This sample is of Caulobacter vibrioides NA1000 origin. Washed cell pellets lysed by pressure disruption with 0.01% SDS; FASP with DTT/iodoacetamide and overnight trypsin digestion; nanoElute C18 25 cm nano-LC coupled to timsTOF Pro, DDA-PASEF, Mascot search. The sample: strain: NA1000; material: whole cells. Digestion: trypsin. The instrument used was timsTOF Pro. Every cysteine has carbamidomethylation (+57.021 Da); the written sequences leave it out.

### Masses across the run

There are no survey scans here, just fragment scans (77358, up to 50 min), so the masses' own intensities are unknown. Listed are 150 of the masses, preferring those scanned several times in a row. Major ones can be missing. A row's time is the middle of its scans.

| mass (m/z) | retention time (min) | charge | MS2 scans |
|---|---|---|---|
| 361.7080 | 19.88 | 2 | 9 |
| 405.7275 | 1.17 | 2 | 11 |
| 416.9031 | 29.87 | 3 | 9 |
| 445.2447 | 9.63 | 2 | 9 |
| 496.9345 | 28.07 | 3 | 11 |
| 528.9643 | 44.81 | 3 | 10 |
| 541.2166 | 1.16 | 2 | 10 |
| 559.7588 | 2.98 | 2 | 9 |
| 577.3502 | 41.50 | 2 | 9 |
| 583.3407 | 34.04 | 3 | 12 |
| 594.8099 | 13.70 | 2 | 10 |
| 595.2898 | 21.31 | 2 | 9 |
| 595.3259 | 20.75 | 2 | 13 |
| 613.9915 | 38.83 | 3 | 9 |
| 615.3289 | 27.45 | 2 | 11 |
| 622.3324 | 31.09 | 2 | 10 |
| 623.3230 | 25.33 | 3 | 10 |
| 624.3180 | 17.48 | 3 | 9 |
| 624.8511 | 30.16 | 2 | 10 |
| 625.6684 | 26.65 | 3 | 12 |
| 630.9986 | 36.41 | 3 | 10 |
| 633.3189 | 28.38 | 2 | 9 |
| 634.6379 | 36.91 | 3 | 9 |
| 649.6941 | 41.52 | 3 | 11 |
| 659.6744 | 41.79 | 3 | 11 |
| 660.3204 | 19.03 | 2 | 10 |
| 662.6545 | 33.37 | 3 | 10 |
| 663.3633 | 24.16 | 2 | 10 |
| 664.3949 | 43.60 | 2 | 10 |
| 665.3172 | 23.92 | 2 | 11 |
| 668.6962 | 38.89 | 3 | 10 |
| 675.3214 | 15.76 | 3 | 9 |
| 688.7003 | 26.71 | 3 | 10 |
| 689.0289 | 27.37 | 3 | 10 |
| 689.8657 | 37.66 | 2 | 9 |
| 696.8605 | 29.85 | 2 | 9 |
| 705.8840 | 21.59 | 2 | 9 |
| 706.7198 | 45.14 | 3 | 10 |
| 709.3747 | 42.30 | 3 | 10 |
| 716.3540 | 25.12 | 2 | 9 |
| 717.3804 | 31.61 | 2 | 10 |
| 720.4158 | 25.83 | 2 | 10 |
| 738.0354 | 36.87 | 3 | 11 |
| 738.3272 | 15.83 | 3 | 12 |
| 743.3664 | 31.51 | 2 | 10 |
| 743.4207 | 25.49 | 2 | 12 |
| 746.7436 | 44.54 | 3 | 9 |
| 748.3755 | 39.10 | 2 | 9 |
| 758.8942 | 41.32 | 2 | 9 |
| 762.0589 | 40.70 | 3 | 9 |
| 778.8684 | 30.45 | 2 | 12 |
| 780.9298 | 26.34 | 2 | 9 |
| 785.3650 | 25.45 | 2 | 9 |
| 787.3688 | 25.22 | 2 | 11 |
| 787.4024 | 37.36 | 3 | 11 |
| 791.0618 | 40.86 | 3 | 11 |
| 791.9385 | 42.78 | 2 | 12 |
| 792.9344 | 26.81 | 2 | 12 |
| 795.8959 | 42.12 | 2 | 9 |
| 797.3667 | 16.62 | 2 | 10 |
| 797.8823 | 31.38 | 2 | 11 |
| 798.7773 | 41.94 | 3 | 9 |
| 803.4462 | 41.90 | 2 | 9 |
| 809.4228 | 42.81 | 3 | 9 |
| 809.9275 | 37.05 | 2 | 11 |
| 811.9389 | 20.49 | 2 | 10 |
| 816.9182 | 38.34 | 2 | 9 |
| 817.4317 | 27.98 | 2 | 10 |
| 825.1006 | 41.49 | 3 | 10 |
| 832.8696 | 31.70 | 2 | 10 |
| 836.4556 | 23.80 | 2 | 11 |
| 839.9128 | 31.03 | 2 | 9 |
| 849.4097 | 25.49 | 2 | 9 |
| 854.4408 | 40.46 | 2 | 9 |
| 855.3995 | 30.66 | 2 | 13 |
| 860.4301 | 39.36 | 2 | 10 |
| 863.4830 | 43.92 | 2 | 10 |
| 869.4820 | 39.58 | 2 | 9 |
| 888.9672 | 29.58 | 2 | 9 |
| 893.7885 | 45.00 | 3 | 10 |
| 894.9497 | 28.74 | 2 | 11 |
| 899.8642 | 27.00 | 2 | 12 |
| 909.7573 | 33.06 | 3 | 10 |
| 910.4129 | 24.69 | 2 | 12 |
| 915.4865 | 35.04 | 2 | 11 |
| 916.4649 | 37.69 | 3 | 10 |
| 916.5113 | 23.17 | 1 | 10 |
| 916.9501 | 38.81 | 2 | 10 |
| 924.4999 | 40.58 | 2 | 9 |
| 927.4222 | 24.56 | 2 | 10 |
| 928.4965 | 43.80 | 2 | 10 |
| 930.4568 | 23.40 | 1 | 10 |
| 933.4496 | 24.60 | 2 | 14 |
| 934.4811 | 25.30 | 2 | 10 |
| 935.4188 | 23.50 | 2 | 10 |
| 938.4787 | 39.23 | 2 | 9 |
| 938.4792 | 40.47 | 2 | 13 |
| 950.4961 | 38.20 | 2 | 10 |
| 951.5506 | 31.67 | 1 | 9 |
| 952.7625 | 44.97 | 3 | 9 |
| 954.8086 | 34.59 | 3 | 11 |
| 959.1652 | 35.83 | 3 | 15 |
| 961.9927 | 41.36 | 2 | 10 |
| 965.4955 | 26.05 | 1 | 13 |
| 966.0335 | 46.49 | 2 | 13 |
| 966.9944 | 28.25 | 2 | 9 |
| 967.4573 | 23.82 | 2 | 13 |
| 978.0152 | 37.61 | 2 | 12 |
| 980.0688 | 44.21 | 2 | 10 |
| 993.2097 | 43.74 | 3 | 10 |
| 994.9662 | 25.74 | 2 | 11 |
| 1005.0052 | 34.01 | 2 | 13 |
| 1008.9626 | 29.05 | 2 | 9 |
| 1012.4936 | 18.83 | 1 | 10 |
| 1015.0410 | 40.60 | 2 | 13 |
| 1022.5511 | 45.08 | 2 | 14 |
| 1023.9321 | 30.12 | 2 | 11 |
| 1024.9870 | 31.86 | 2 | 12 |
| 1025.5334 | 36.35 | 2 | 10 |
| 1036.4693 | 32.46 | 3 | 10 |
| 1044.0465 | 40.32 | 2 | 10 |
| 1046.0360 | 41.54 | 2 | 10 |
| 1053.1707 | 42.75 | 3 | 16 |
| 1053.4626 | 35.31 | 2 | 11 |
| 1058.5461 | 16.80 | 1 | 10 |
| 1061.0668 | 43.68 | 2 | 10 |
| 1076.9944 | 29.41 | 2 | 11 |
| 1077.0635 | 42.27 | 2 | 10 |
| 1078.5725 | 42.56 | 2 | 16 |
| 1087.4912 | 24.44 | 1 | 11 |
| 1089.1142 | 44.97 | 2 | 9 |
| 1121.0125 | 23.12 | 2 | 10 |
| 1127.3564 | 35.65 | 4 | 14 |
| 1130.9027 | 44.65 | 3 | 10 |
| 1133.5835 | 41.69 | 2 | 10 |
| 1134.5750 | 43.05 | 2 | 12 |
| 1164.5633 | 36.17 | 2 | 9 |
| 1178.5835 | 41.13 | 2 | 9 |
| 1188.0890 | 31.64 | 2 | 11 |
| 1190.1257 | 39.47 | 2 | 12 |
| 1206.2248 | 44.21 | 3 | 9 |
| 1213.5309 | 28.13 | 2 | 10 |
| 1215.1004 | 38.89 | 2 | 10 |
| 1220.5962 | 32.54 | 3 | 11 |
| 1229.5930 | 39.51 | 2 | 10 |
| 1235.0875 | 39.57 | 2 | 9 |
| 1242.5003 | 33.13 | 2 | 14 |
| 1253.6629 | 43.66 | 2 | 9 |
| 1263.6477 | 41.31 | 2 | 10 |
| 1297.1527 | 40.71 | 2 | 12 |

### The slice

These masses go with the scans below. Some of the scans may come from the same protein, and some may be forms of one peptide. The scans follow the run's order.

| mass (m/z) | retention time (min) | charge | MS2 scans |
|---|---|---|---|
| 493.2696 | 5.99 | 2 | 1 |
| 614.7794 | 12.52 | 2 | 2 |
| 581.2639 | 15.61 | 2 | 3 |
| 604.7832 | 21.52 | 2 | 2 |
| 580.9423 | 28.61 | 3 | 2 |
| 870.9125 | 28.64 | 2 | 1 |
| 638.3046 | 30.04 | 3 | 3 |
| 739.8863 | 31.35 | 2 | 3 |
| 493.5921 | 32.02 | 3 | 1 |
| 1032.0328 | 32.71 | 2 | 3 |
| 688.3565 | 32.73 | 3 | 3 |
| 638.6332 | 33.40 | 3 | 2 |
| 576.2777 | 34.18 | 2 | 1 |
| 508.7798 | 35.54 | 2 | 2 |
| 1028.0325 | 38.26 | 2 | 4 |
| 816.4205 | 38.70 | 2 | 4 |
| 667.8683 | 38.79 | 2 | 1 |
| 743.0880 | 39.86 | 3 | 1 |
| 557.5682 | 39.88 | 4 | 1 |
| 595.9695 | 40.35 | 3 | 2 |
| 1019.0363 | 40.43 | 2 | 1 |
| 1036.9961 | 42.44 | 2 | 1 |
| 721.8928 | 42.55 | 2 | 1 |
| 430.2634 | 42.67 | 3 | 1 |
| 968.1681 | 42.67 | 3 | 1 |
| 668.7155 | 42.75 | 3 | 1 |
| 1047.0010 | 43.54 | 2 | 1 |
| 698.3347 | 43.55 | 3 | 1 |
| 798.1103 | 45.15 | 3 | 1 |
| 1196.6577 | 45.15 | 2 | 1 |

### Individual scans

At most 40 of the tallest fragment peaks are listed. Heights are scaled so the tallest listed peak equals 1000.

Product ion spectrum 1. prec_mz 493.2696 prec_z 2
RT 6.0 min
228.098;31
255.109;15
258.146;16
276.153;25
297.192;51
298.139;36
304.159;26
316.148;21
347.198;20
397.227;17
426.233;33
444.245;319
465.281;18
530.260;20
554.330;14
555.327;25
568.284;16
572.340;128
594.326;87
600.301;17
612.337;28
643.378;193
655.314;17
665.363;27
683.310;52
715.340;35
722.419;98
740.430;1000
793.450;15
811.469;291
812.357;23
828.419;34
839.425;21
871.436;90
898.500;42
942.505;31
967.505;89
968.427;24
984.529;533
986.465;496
Top candidate: SSAPAKPAEK, probability 99%
Peak assignments:
y2 276.153
y4 444.245
y5 572.340
y6 643.378
y7 740.430
y8 811.469
y9 898.500
b9 839.425
y2-H2O 258.146
y4-H2O 426.233
y5-H2O 554.330
y7-H2O 722.419
y8-H2O 793.450
b3-H2O 228.098
PAK internal 297.192
PAE internal 298.139
PAKPA internal 465.281
PAKPAE internal 594.326
Probably co-isolated: DRNAPEER/2 at m/z 493.74, with y2 304.159, y4 530.260, b6 683.310, y6 715.340, b7 812.357, y7 871.436

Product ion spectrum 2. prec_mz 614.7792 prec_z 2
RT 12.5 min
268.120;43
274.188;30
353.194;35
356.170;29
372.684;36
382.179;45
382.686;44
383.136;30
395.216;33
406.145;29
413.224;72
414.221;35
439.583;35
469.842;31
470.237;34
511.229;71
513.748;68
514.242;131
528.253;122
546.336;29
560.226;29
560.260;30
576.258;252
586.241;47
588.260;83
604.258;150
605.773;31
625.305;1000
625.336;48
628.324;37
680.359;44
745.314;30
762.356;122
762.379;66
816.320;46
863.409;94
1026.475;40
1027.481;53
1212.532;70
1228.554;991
Top candidate: AMYTHPDHTR, probability 99%
Peak assignments:
y3 413.224
y4 528.253
y5 625.305
y6 762.356
y7 863.409
y8 1026.475
y8++ 513.748
b5 604.258
b7 816.320
y3-H2O 395.216
y4-NH3 511.229
y6-H2O++ 372.684
b5-H2O 586.241
a5 576.258
p-H2O++ 605.773
p 1228.554

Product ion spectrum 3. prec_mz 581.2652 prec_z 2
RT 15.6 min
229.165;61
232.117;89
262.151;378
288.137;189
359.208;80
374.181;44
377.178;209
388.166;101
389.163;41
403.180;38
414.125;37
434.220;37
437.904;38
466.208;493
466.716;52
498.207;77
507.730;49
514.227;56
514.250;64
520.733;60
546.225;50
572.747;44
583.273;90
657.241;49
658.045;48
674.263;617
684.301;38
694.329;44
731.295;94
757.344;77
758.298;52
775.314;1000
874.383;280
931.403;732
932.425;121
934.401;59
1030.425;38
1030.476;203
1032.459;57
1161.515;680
Top candidate: MVGVTCHDSR, probability 90%
Peak assignments:
y2 262.151
y3 377.178
y5 674.263
y6 775.314
y7 874.383
y8 931.403
y8++ 466.208
y9 1030.476
b3 288.137
y5-NH3 657.241
p-NH3++ 572.747
p 1161.515

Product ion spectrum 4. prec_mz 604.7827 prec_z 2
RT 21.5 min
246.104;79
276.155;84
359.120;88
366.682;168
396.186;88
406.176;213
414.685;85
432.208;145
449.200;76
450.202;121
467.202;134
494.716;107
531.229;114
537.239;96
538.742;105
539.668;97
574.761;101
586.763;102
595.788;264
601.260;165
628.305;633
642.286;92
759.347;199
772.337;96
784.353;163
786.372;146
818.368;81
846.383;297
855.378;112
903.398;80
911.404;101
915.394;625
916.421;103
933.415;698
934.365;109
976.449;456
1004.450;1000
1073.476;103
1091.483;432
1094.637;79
Top candidate: IRNDEMSSASV, probability 99%
Peak assignments:
y3 276.155
b5 628.305
b6 759.347
b7 846.383
b8 933.415
b8++ 467.202
b9 1004.450
b10 1091.483
y5-H2O 432.208
b7-H2O++ 414.685
b8-H2O 915.394
b10-H2O 1073.476
b10-H2O++ 537.239
a9 976.449
p-H2O++ 595.788
NDE internal 359.120

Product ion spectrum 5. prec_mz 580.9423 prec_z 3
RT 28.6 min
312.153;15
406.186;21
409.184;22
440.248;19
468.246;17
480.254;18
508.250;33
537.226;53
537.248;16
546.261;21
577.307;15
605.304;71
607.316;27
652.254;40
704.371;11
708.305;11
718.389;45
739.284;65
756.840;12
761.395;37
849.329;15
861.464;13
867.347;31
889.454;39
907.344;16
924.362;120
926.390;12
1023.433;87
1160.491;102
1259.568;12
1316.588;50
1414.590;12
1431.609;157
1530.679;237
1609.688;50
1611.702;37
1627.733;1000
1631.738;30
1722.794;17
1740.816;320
Top candidate: LPVDGVHVGQSDMACR, probability 99%
Peak assignments:
y3 406.186
y4 537.226
y5 652.254
y6 739.284
y7 867.347
y8 924.362
y9 1023.433
y10 1160.491
y11 1259.568
y12 1316.588
y13 1431.609
y14 1530.679
y15 1627.733
b7 718.389
y7-H2O 849.329
y8-NH3 907.344
y13-NH3 1414.590
y14-H2O++ 756.840
p 1740.816
PVD internal 312.153
DGVH internal 409.184
PVDGV internal 468.246
PVDGVH internal 605.304

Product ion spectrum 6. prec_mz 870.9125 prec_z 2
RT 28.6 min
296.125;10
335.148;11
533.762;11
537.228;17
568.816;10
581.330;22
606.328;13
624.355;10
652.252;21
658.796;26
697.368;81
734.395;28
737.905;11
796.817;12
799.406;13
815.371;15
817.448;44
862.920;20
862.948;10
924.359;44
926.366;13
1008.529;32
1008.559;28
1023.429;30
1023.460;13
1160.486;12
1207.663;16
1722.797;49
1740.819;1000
The same neutral mass as scan 5, at another charge and at about the same time. The peaks in common include that scan's y4, y5, y8, y9 and y10.
Top candidate: LPVDGVHVGQSDMACR, probability 90%
Peak assignments:
y2 335.148
y4 537.228
y5 652.252
y8 924.359
y9 1023.429
y10 1160.486
y12++ 658.796
b6 581.330
b8 817.448
p 1740.819

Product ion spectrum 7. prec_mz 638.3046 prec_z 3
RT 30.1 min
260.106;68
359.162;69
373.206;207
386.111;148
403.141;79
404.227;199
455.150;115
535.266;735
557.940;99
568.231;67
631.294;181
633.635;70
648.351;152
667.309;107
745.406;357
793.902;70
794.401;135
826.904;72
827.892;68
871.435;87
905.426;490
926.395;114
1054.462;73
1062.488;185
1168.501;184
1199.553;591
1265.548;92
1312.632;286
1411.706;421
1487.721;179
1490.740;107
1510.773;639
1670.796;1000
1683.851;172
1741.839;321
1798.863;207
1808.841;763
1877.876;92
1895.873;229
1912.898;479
Top candidate: NGACVVIHSDDPIMTQR, probability 99%
Peak assignments:
y3 404.227
y4 535.266
y5 648.351
y6 745.406
y6++ 373.206
y9 1062.488
y10 1199.553
y11 1312.632
y12 1411.706
y13 1510.773
y14 1670.796
y15 1741.839
y15++ 871.435
y16 1798.863
b4 403.141
b11 1168.501
b12 1265.548
y14-H2O++ 826.904
b4-NH3 386.111
p 1912.898
CV internal 260.106
HSDD internal 455.150

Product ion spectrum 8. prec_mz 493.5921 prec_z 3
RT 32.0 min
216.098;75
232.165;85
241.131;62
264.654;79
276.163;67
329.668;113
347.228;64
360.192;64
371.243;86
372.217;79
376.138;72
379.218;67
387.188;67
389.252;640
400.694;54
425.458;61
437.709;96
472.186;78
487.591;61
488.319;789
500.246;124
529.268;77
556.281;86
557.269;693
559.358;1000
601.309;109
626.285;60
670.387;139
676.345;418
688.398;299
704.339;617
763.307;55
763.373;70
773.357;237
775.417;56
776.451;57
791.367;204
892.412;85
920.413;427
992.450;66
Top candidate: LRDDGFSEAVLTR, probability 99%
Peak assignments:
y2 276.163
y3 389.252
y4 488.319
y5 559.358
y6 688.398
b4 500.246
b5 557.269
b6 704.339
b7 791.367
b8 920.413
y3-H2O 371.243
y6-H2O 670.387
y7-H2O++ 379.218
b7-H2O 773.357
b7-H2O++ 387.188
a6 676.345
a7 763.373
a8 892.412
p-H2O+++ 487.591

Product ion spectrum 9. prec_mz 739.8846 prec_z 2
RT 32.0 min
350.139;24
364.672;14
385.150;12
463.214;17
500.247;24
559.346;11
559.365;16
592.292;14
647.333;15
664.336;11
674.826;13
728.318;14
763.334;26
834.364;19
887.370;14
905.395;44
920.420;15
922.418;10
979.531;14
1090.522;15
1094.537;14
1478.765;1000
The same neutral mass as scan 8, in a different charge state and at about the same time. Shared peaks include scan 8's b4, b8 and y5.
Top candidate: LRDDGFSEAVLTR, probability 90%
Peak assignments:
y5 559.365
y9 979.531
y10 1094.537
b4 500.247
b8 920.420
b10 1090.522
y12-NH3++ 674.826
p 1478.765

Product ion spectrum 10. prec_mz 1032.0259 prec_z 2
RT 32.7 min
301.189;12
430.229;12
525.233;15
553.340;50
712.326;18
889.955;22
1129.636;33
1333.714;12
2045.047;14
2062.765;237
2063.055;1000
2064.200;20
Top candidate: GLDGQASTGFPSTYKPLPAR, probability 60%; or something else, probability 40%
Peak assignments:
y5 553.340
y10 1129.636
y12 1333.714
b6-NH3 525.233
b8-H2O 712.326
p 2063.055

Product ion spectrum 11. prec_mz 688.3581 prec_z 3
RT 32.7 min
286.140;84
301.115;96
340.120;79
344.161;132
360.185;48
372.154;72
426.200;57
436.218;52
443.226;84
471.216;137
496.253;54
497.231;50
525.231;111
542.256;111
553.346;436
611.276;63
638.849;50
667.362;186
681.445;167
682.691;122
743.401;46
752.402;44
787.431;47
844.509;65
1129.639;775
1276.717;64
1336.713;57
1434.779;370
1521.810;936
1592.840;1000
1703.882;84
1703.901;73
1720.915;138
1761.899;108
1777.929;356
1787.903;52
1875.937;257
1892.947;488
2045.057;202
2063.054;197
Top candidate: GLDGQASTGFPSTYKPLPAR, probability 99%
Peak assignments:
y5 553.346
y6 681.445
y7 844.509
y10 1129.639
y11 1276.717
y11++ 638.849
y12++ 667.362
y13 1434.779
y14 1521.810
y15 1592.840
y16 1720.915
y17 1777.929
y18 1892.947
b3 286.140
b5 471.216
b6 542.256
y14-H2O++ 752.402
y16-NH3 1703.882
y18-NH3 1875.937
b6-NH3 525.231
b7-H2O 611.276
a5 443.226
p-NH3+++ 682.691
p 2063.054
DGQ internal 301.115
DGQA internal 372.154

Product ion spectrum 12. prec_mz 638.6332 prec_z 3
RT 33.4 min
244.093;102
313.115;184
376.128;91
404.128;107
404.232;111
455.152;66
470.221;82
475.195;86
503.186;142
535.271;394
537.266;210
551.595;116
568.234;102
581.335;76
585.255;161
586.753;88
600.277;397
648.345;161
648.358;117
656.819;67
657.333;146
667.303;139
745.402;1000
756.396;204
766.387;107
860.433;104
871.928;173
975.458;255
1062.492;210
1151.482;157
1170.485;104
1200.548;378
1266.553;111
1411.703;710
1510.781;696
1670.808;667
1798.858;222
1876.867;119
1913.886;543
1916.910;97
Relative to scan 7, the neutral mass is about 0.99 Da heavier. The peaks in common include that scan's y4, y5, y6, y9, y12, y13, y14 and y16. Moved by the same mass: scan 7's b4 to 404.128, b12 to 1266.553.
Top candidate: N(+0.98)GACVVIHSDDPIMTQR, probability 95%
Peak assignments:
y3 404.232
y4 535.271
y5 648.345
y6 745.402
y7 860.433
y8 975.458
y9 1062.492
y10++ 600.277
y11++ 656.819
y12 1411.703
y13 1510.781
y14 1670.808
y16 1798.858
b3 244.093
b4 404.128
b5 503.186
b9++ 470.221
b11++ 585.255
b12 1266.553
b11-H2O 1151.482
a4 376.128
a5 475.195
p 1913.886
HSDD internal 455.152

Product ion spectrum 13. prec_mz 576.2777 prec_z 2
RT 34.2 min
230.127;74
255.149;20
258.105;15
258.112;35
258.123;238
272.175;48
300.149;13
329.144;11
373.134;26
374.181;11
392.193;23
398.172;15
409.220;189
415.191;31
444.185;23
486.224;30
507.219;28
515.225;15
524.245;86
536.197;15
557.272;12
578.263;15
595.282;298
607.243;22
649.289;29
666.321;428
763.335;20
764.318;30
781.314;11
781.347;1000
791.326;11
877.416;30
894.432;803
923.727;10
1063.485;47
Top candidate: AWIDAADYAR, probability 99%
Peak assignments:
y3 409.220
y4 524.245
y5 595.282
y6 666.321
y7 781.347
y8 894.432
b2 258.123
b5 557.272
y3-NH3 392.193
y4-NH3 507.219
y6-NH3 649.289
y7-H2O 763.335
y7-NH3 764.318
y9-NH3 1063.485
a2 230.127
DAAD internal 373.134

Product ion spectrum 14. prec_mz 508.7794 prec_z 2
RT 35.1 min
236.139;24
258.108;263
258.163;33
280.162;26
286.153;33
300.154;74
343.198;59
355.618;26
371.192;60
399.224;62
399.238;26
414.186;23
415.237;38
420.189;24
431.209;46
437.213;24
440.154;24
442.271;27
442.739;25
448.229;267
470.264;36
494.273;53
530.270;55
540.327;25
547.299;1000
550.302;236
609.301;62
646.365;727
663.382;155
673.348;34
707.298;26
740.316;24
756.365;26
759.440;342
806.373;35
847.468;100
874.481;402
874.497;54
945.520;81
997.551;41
Top candidate: AADLVVWSR, probability 99%
Peak assignments:
y3 448.229
y4 547.299
y5 646.365
y6 759.440
y7 874.481
y8 945.520
b3 258.108
b4 371.192
b5 470.264
y3-NH3 431.209
y4-NH3 530.270
a4 343.198
VW internal 286.153
ADL internal 300.154
ADLV internal 399.224

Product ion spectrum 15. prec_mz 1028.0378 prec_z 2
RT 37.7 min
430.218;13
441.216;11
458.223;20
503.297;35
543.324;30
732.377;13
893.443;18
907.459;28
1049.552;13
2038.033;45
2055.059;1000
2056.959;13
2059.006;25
Top candidate: IQSEIANHLAFVNDSLAGR, probability 90%
Peak assignments:
y5 503.297
y7 732.377
y10 1049.552
y17++ 907.459
b4 458.223
b8 893.443
p 2055.059

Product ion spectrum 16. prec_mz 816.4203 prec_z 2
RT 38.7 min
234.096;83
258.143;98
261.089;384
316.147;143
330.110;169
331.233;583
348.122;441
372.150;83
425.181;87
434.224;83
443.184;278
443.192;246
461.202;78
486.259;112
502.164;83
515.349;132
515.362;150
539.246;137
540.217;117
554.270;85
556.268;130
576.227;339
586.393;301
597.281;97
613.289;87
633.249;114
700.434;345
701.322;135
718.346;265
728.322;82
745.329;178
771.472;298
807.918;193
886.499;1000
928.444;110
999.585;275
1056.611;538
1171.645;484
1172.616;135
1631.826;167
Top candidate: MESLDGIDANAAILAK, probability 99%
Peak assignments:
y3 331.233
y5 515.362
y6 586.393
y7 700.434
y8 771.472
y9 886.499
y10 999.585
y11 1056.611
y12 1171.645
b2 261.089
b3 348.122
b4 461.202
b5 576.227
b6 633.249
b3-H2O 330.110
b4-H2O 443.192
b7-H2O 728.322
p-NH3++ 807.918
p 1631.826
DANA internal 372.150

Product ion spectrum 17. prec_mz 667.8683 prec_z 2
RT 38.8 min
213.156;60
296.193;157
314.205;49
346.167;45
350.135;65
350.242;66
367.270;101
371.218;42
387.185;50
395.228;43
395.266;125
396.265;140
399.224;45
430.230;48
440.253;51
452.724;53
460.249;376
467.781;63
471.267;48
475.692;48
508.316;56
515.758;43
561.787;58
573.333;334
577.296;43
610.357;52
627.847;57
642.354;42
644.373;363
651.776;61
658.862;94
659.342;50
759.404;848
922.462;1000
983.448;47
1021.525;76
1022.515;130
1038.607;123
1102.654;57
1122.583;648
Top candidate: VLTVYDAIAVDR, probability 99%
Peak assignments:
y4 460.249
y5 573.333
y6 644.373
y7 759.404
y8 922.462
y9 1021.525
y10 1122.583
y10++ 561.787
b2 213.156
b3 314.205
y8-H2O++ 452.724
b3-H2O 296.193
b4-H2O 395.266
p-H2O++ 658.862
p-NH3++ 659.342
YDA internal 350.135
IAVD internal 399.224

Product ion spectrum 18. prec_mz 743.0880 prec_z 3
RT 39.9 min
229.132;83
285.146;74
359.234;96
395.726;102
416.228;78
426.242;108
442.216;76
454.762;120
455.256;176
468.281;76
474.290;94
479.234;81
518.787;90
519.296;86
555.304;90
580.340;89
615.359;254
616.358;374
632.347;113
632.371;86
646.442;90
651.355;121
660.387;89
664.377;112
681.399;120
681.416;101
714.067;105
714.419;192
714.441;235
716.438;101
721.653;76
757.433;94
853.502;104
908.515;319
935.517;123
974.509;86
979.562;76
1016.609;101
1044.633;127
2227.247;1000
Top candidate: ADAPRPPLLLFGAGHVGQAIAR, probability 90%
Peak assignments:
y3 359.234
y6 615.359
y7 714.419
y8++ 426.242
y9 908.515
y9++ 454.762
y10 979.562
y11++ 518.787
b10 1044.633
b13++ 660.387
b15++ 757.433
y2-NH3 229.132
b12-NH3++ 616.358
p 2227.247

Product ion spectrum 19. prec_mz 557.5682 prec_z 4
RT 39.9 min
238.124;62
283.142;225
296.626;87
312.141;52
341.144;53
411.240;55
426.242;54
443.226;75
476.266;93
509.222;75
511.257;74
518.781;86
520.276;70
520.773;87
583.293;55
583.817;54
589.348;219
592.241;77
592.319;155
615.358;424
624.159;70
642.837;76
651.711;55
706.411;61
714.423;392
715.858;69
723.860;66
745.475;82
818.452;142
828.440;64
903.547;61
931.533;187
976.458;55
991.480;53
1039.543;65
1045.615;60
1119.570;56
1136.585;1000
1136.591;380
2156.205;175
Same neutral mass as scan 18, at another charge and at about the same time. Recurring here: scan 18's y6, y7, y8++ and y11++.
Top candidate: ADAPRPPLLLFGAGHVGQAIAR, probability 90%
Peak assignments:
y6 615.358
y7 714.423
y8++ 426.242
y11++ 518.781
y12++ 592.319
y21 2156.205
b5 511.257
b8 818.452
b9 931.533
y12-NH3++ 583.817

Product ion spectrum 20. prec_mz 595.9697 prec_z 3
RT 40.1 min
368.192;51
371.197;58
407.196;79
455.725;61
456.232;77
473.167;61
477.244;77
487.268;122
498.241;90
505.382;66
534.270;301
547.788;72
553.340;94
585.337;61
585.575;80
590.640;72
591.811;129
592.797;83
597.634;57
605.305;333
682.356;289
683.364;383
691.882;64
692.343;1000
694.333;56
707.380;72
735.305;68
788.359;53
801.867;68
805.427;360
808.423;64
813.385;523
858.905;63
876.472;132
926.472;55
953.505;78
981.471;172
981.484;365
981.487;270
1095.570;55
Top candidate: LARPEDMPALSALMDR, probability 99%
Peak assignments:
y4 534.270
y5 605.305
y6 692.343
y7 805.427
y8 876.472
y9++ 487.268
b6 682.356
b7 813.385
b7++ 407.196
b8++ 455.725
b9 981.484
b10++ 547.788
b13++ 683.364
PALSAL internal 553.340

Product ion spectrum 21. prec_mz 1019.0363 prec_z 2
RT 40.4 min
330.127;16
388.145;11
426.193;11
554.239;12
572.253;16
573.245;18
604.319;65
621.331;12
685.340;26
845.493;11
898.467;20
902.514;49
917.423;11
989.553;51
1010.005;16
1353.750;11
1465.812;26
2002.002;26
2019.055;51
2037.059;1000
Top candidate: EIAEEISYLSGLKPMTGAK, probability 90%
Peak assignments:
y6 604.319
y8 845.493
y9 902.514
y10 989.553
y14 1465.812
b5 572.253
b6 685.340
b5-H2O 554.239
b8-H2O 917.423
p 2037.059

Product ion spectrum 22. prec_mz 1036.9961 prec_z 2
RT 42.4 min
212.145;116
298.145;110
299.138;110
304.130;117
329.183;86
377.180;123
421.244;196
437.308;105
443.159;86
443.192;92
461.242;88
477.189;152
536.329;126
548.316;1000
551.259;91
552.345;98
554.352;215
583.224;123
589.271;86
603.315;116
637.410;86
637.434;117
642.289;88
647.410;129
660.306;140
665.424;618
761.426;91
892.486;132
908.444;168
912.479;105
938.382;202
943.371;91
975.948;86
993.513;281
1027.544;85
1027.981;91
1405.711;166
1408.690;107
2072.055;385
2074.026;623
Top candidate: AEGFSSVEMAATMGGVPLYR, probability 90%
Peak assignments:
y4 548.316
y7 761.426
y9 993.513
y17++ 908.444
b9 938.382
b7-H2O 660.306
p-H2O++ 1027.981
ATM internal 304.130

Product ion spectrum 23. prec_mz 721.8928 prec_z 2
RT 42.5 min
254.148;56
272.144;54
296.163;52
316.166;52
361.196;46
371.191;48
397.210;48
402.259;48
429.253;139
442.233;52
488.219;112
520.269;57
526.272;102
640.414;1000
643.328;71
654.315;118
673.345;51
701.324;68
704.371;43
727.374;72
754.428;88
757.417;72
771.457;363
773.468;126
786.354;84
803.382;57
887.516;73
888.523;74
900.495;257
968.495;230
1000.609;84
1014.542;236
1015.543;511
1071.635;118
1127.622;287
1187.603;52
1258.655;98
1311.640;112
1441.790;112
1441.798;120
Top candidate: LAMLNEMPGVLVR, probability 99%
Peak assignments:
y6 640.414
y7 771.457
y8 900.495
y9 1014.542
y10 1127.622
y11 1258.655
b3 316.166
b4 429.253
b7 803.382
y7-NH3 754.428
y8-NH3++ 442.233
b5-NH3 526.272
b6-H2O 654.315
b7-NH3 786.354
PGV internal 254.148
MLNE internal 488.219
Probably co-isolated: AGLEAINILTVEAK/2 at m/z 721.42, with b4 371.191, y8 887.516, y9 1000.609, y10 1071.635

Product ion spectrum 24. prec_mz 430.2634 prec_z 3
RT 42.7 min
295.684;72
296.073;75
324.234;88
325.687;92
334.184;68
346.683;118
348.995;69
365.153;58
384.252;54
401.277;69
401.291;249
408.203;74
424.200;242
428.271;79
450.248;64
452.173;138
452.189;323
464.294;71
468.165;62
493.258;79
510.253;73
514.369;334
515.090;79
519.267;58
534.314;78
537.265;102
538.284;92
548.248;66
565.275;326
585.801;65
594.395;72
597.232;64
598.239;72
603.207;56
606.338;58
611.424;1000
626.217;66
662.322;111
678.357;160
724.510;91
Top candidate: DAQHLIPLLLR, probability 99%
Peak assignments:
y3 401.291
y4 514.369
y5 611.424
y6 724.510
b4 452.189
b5 565.275
b6 678.357
y5-NH3 594.395
b5-NH3 548.248
AQHL internal 450.248

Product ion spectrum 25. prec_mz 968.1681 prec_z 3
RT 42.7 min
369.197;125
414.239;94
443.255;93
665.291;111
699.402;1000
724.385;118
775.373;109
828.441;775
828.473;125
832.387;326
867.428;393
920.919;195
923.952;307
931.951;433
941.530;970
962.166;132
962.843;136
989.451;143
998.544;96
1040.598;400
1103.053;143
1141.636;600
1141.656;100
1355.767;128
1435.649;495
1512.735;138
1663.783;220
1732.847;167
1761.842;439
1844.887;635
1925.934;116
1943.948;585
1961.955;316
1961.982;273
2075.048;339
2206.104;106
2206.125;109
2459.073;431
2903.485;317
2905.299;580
Top candidate: LSWYDSRPETAEIGGVTVLEPAELAAK, probability 90%
Peak assignments:
y7 699.402
y8 828.441
y9 941.530
y10 1040.598
y11 1141.656
b5 665.291
b12 1435.649
b16 1761.842
b17++ 931.951
b18 1961.955
b19 2075.048
b3-H2O 369.197
b17-H2O 1844.887
b18-H2O 1943.948
p-H2O+++ 962.166

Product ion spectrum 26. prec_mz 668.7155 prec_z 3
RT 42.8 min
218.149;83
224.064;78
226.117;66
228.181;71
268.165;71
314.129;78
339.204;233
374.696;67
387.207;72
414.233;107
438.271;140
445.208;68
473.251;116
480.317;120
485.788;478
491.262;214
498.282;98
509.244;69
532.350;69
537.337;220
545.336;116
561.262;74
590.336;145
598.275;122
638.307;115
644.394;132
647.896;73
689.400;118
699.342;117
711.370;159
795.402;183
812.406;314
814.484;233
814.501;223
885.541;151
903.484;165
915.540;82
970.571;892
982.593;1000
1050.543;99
Top candidate: ITAVGGPDTPIPAGIVVIDAK, probability 90%
Peak assignments:
y2 218.149
y5 545.336
y6 644.394
y8 814.501
y9 885.541
y10 982.593
b8 711.370
b9 812.406
b3-H2O 268.165
PAG internal 226.117
IPAG internal 339.204
PAGIV internal 438.271
PAGIVV internal 537.337

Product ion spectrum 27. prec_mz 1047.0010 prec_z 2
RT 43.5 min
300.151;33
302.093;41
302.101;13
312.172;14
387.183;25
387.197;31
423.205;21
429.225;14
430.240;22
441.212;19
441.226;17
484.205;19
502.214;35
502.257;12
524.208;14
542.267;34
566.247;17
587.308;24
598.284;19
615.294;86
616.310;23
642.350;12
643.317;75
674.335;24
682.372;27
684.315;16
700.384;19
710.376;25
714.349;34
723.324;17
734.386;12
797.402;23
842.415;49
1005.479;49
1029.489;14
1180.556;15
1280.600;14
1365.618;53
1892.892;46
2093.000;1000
Top candidate: LSDADLISCLYQATTEHR, probability 99%
Peak assignments:
y2 312.172
y3 441.226
y4 542.267
y5 643.317
y6 714.349
y7 842.415
y8 1005.479
y11 1365.618
y16 1892.892
b4 387.183
b5 502.214
b6 615.294
y3-H2O 423.205
b5-H2O 484.205
b7-H2O 710.376
b8-H2O 797.402
p 2093.000

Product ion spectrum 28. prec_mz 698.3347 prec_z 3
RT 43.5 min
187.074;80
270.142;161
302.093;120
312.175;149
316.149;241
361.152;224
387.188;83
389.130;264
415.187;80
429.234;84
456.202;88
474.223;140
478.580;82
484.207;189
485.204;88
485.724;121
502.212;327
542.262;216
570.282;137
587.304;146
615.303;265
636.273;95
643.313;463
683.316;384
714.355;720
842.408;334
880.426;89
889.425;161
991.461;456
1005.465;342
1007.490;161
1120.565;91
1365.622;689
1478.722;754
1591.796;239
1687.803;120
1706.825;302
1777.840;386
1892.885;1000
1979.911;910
Same neutral mass as scan 27, in a different charge state and at about the same time. The peaks in common include scan 27's y2, y4, y5, y6, y7, y8, y11 and y16.
Top candidate: LSDADLISCLYQATTEHR, probability 99%
Peak assignments:
y2 312.175
y4 542.262
y5 643.313
y6 714.355
y7 842.408
y8 1005.465
y11 1365.622
y11++ 683.316
y12 1478.722
y13 1591.796
y14 1706.825
y15 1777.840
y15++ 889.425
y16 1892.885
y17 1979.911
b3 316.149
b4 387.188
b5 502.212
b6 615.303
y15-H2O++ 880.426
b5-H2O 484.207
a5 474.223
a6 587.304
ISC internal 361.152
SDAD internal 389.130
DLIS internal 429.234

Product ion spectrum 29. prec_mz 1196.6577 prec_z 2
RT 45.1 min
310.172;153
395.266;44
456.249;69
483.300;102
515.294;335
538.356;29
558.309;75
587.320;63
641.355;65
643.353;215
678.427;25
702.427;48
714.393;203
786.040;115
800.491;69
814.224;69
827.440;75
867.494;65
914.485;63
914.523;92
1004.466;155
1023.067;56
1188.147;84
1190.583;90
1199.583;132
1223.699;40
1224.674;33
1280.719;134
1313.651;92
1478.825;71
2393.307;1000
Top candidate: TIAPILSTEADGPLVSLAGAPATAR, probability 90%
Peak assignments:
y5 515.294
y7 643.353
y8 714.393
y10 914.523
y13 1223.699
y14 1280.719
b15 1478.825
b7-H2O 678.427
p-NH3++ 1188.147
IAPI internal 395.266
PILSTE internal 641.355

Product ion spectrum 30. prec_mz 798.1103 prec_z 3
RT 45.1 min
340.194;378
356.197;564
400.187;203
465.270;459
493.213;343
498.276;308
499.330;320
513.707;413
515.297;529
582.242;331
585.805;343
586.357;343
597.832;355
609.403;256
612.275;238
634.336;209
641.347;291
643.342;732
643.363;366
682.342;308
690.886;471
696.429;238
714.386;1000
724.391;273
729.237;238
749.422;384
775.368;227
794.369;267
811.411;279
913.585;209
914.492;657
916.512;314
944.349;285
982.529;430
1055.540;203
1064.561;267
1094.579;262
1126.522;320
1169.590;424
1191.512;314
The same neutral mass as scan 29, at another charge and at about the same time. The peaks in common include that scan's y5, y7 and y8.
Top candidate: TIAPILSTEADGPLVSLAGAPATAR, probability 90%
Peak assignments:
y5 515.297
y7 643.342
y8 714.386
y10 914.492
b6 609.403
b7 696.429
b12 1169.590
y5-NH3 498.276
b11-H2O 1094.579
PILSTE internal 641.347

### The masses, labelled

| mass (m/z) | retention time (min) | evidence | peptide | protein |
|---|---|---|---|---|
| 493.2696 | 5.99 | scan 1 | SSAPAKPAEK | Imidazolonepropionase related amidohydrolase (A0A0H3C824) |
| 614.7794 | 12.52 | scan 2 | AMYTHPDHTR | Acetyltransferase (A0A0H3C785) |
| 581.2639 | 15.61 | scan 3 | MVGVTCHDSR | thiE |
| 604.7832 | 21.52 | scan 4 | IRNDEMSSASV | Xanthine dehydrogenase accessory protein XdhC (A0A0H3C9S7) |
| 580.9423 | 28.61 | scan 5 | LPVDGVHVGQSDMACR | thiE |
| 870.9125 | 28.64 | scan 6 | LPVDGVHVGQSDMACR | thiE |
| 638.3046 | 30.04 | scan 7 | NGACVVIHSDDPIMTQR | Imidazolonepropionase related amidohydrolase (A0A0H3C824) |
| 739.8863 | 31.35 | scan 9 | LRDDGFSEAVLTR | Xanthine dehydrogenase accessory protein XdhC (A0A0H3C9S7) |
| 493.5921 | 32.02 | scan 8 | LRDDGFSEAVLTR | Xanthine dehydrogenase accessory protein XdhC (A0A0H3C9S7) |
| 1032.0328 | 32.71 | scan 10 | GLDGQASTGFPSTYKPLPAR (uncertain) | Imidazolonepropionase related amidohydrolase (A0A0H3C824), if the peptide is right |
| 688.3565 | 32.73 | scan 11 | GLDGQASTGFPSTYKPLPAR | Imidazolonepropionase related amidohydrolase (A0A0H3C824) |
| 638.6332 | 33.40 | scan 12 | N(+0.98)GACVVIHSDDPIMTQR | Imidazolonepropionase related amidohydrolase (A0A0H3C824) |
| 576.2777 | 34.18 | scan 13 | AWIDAADYAR | Imidazolonepropionase related amidohydrolase (A0A0H3C824) |
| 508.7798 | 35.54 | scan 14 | AADLVVWSR | Imidazolonepropionase related amidohydrolase (A0A0H3C824) |
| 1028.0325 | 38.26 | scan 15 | IQSEIANHLAFVNDSLAGR | glutathione transferase (A0A0H3CBN5) |
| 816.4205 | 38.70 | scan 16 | MESLDGIDANAAILAK | Imidazolonepropionase related amidohydrolase (A0A0H3C824) |
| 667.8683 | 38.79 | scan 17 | VLTVYDAIAVDR | DUF2336 domain-containing protein (A0A0H3C584) |
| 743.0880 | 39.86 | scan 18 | ADAPRPPLLLFGAGHVGQAIAR | Xanthine dehydrogenase accessory protein XdhC (A0A0H3C9S7) |
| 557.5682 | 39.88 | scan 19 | ADAPRPPLLLFGAGHVGQAIAR | Xanthine dehydrogenase accessory protein XdhC (A0A0H3C9S7) |
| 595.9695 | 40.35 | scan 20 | LARPEDMPALSALMDR | Acetyltransferase (A0A0H3C785) |
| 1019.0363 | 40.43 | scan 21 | EIAEEISYLSGLKPMTGAK | DUF2336 domain-containing protein (A0A0H3C584) |
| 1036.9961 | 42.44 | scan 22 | AEGFSSVEMAATMGGVPLYR | Acetyltransferase (A0A0H3C785) |
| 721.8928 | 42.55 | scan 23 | LAMLNEMPGVLVR | DUF2336 domain-containing protein (A0A0H3C584) |
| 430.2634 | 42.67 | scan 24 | DAQHLIPLLLR | DUF2336 domain-containing protein (A0A0H3C584) |
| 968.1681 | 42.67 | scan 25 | LSWYDSRPETAEIGGVTVLEPAELAAK | Xanthine dehydrogenase accessory protein XdhC (A0A0H3C9S7) |
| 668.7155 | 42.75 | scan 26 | ITAVGGPDTPIPAGIVVIDAK | Imidazolonepropionase related amidohydrolase (A0A0H3C824) |
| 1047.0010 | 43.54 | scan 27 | LSDADLISCLYQATTEHR | DUF2336 domain-containing protein (A0A0H3C584) |
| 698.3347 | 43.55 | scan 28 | LSDADLISCLYQATTEHR | DUF2336 domain-containing protein (A0A0H3C584) |
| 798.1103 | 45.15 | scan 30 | TIAPILSTEADGPLVSLAGAPATAR | Xanthine dehydrogenase accessory protein XdhC (A0A0H3C9S7) |
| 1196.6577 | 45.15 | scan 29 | TIAPILSTEADGPLVSLAGAPATAR | Xanthine dehydrogenase accessory protein XdhC (A0A0H3C9S7) |

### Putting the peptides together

- Scans 1, 7, 11, 12, 13, 14, 16 and 26: 7 peptides of Imidazolonepropionase related amidohydrolase (CCNA_02050, A0A0H3C824). These scans cover residues 32-41, 50-69, 98-118, 251-260, 355-387 and 437-445 of its 489 residues. Scan 10 may belong here too.
- Scans 2, 20 and 22: 3 peptides of Acetyltransferase (CCNA_01147, A0A0H3C785). These scans cover residues 13-28, 108-117 and 134-153 of its 182 residues.
- Scans 3, 5 and 6: 2 peptides of Thiamine-phosphate synthase (thiE, A0A0H3CD41). These scans cover residues 79-94 and 104-113 of its 214 residues.
- Scans 4, 8, 9, 18, 19, 25, 29 and 30: 5 peptides of Xanthine dehydrogenase accessory protein XdhC (CCNA_02700, A0A0H3C9S7). These scans cover residues 135-159, 173-194, 203-229, 281-293 and 328-338 of its 338 residues.
- Scans 17, 21, 23, 24, 27 and 28: 5 peptides of DUF2336 domain-containing protein (CCNA_00997, A0A0H3C584). These scans cover residues 72-84, 104-121, 172-182, 277-295 and 344-355 of its 407 residues.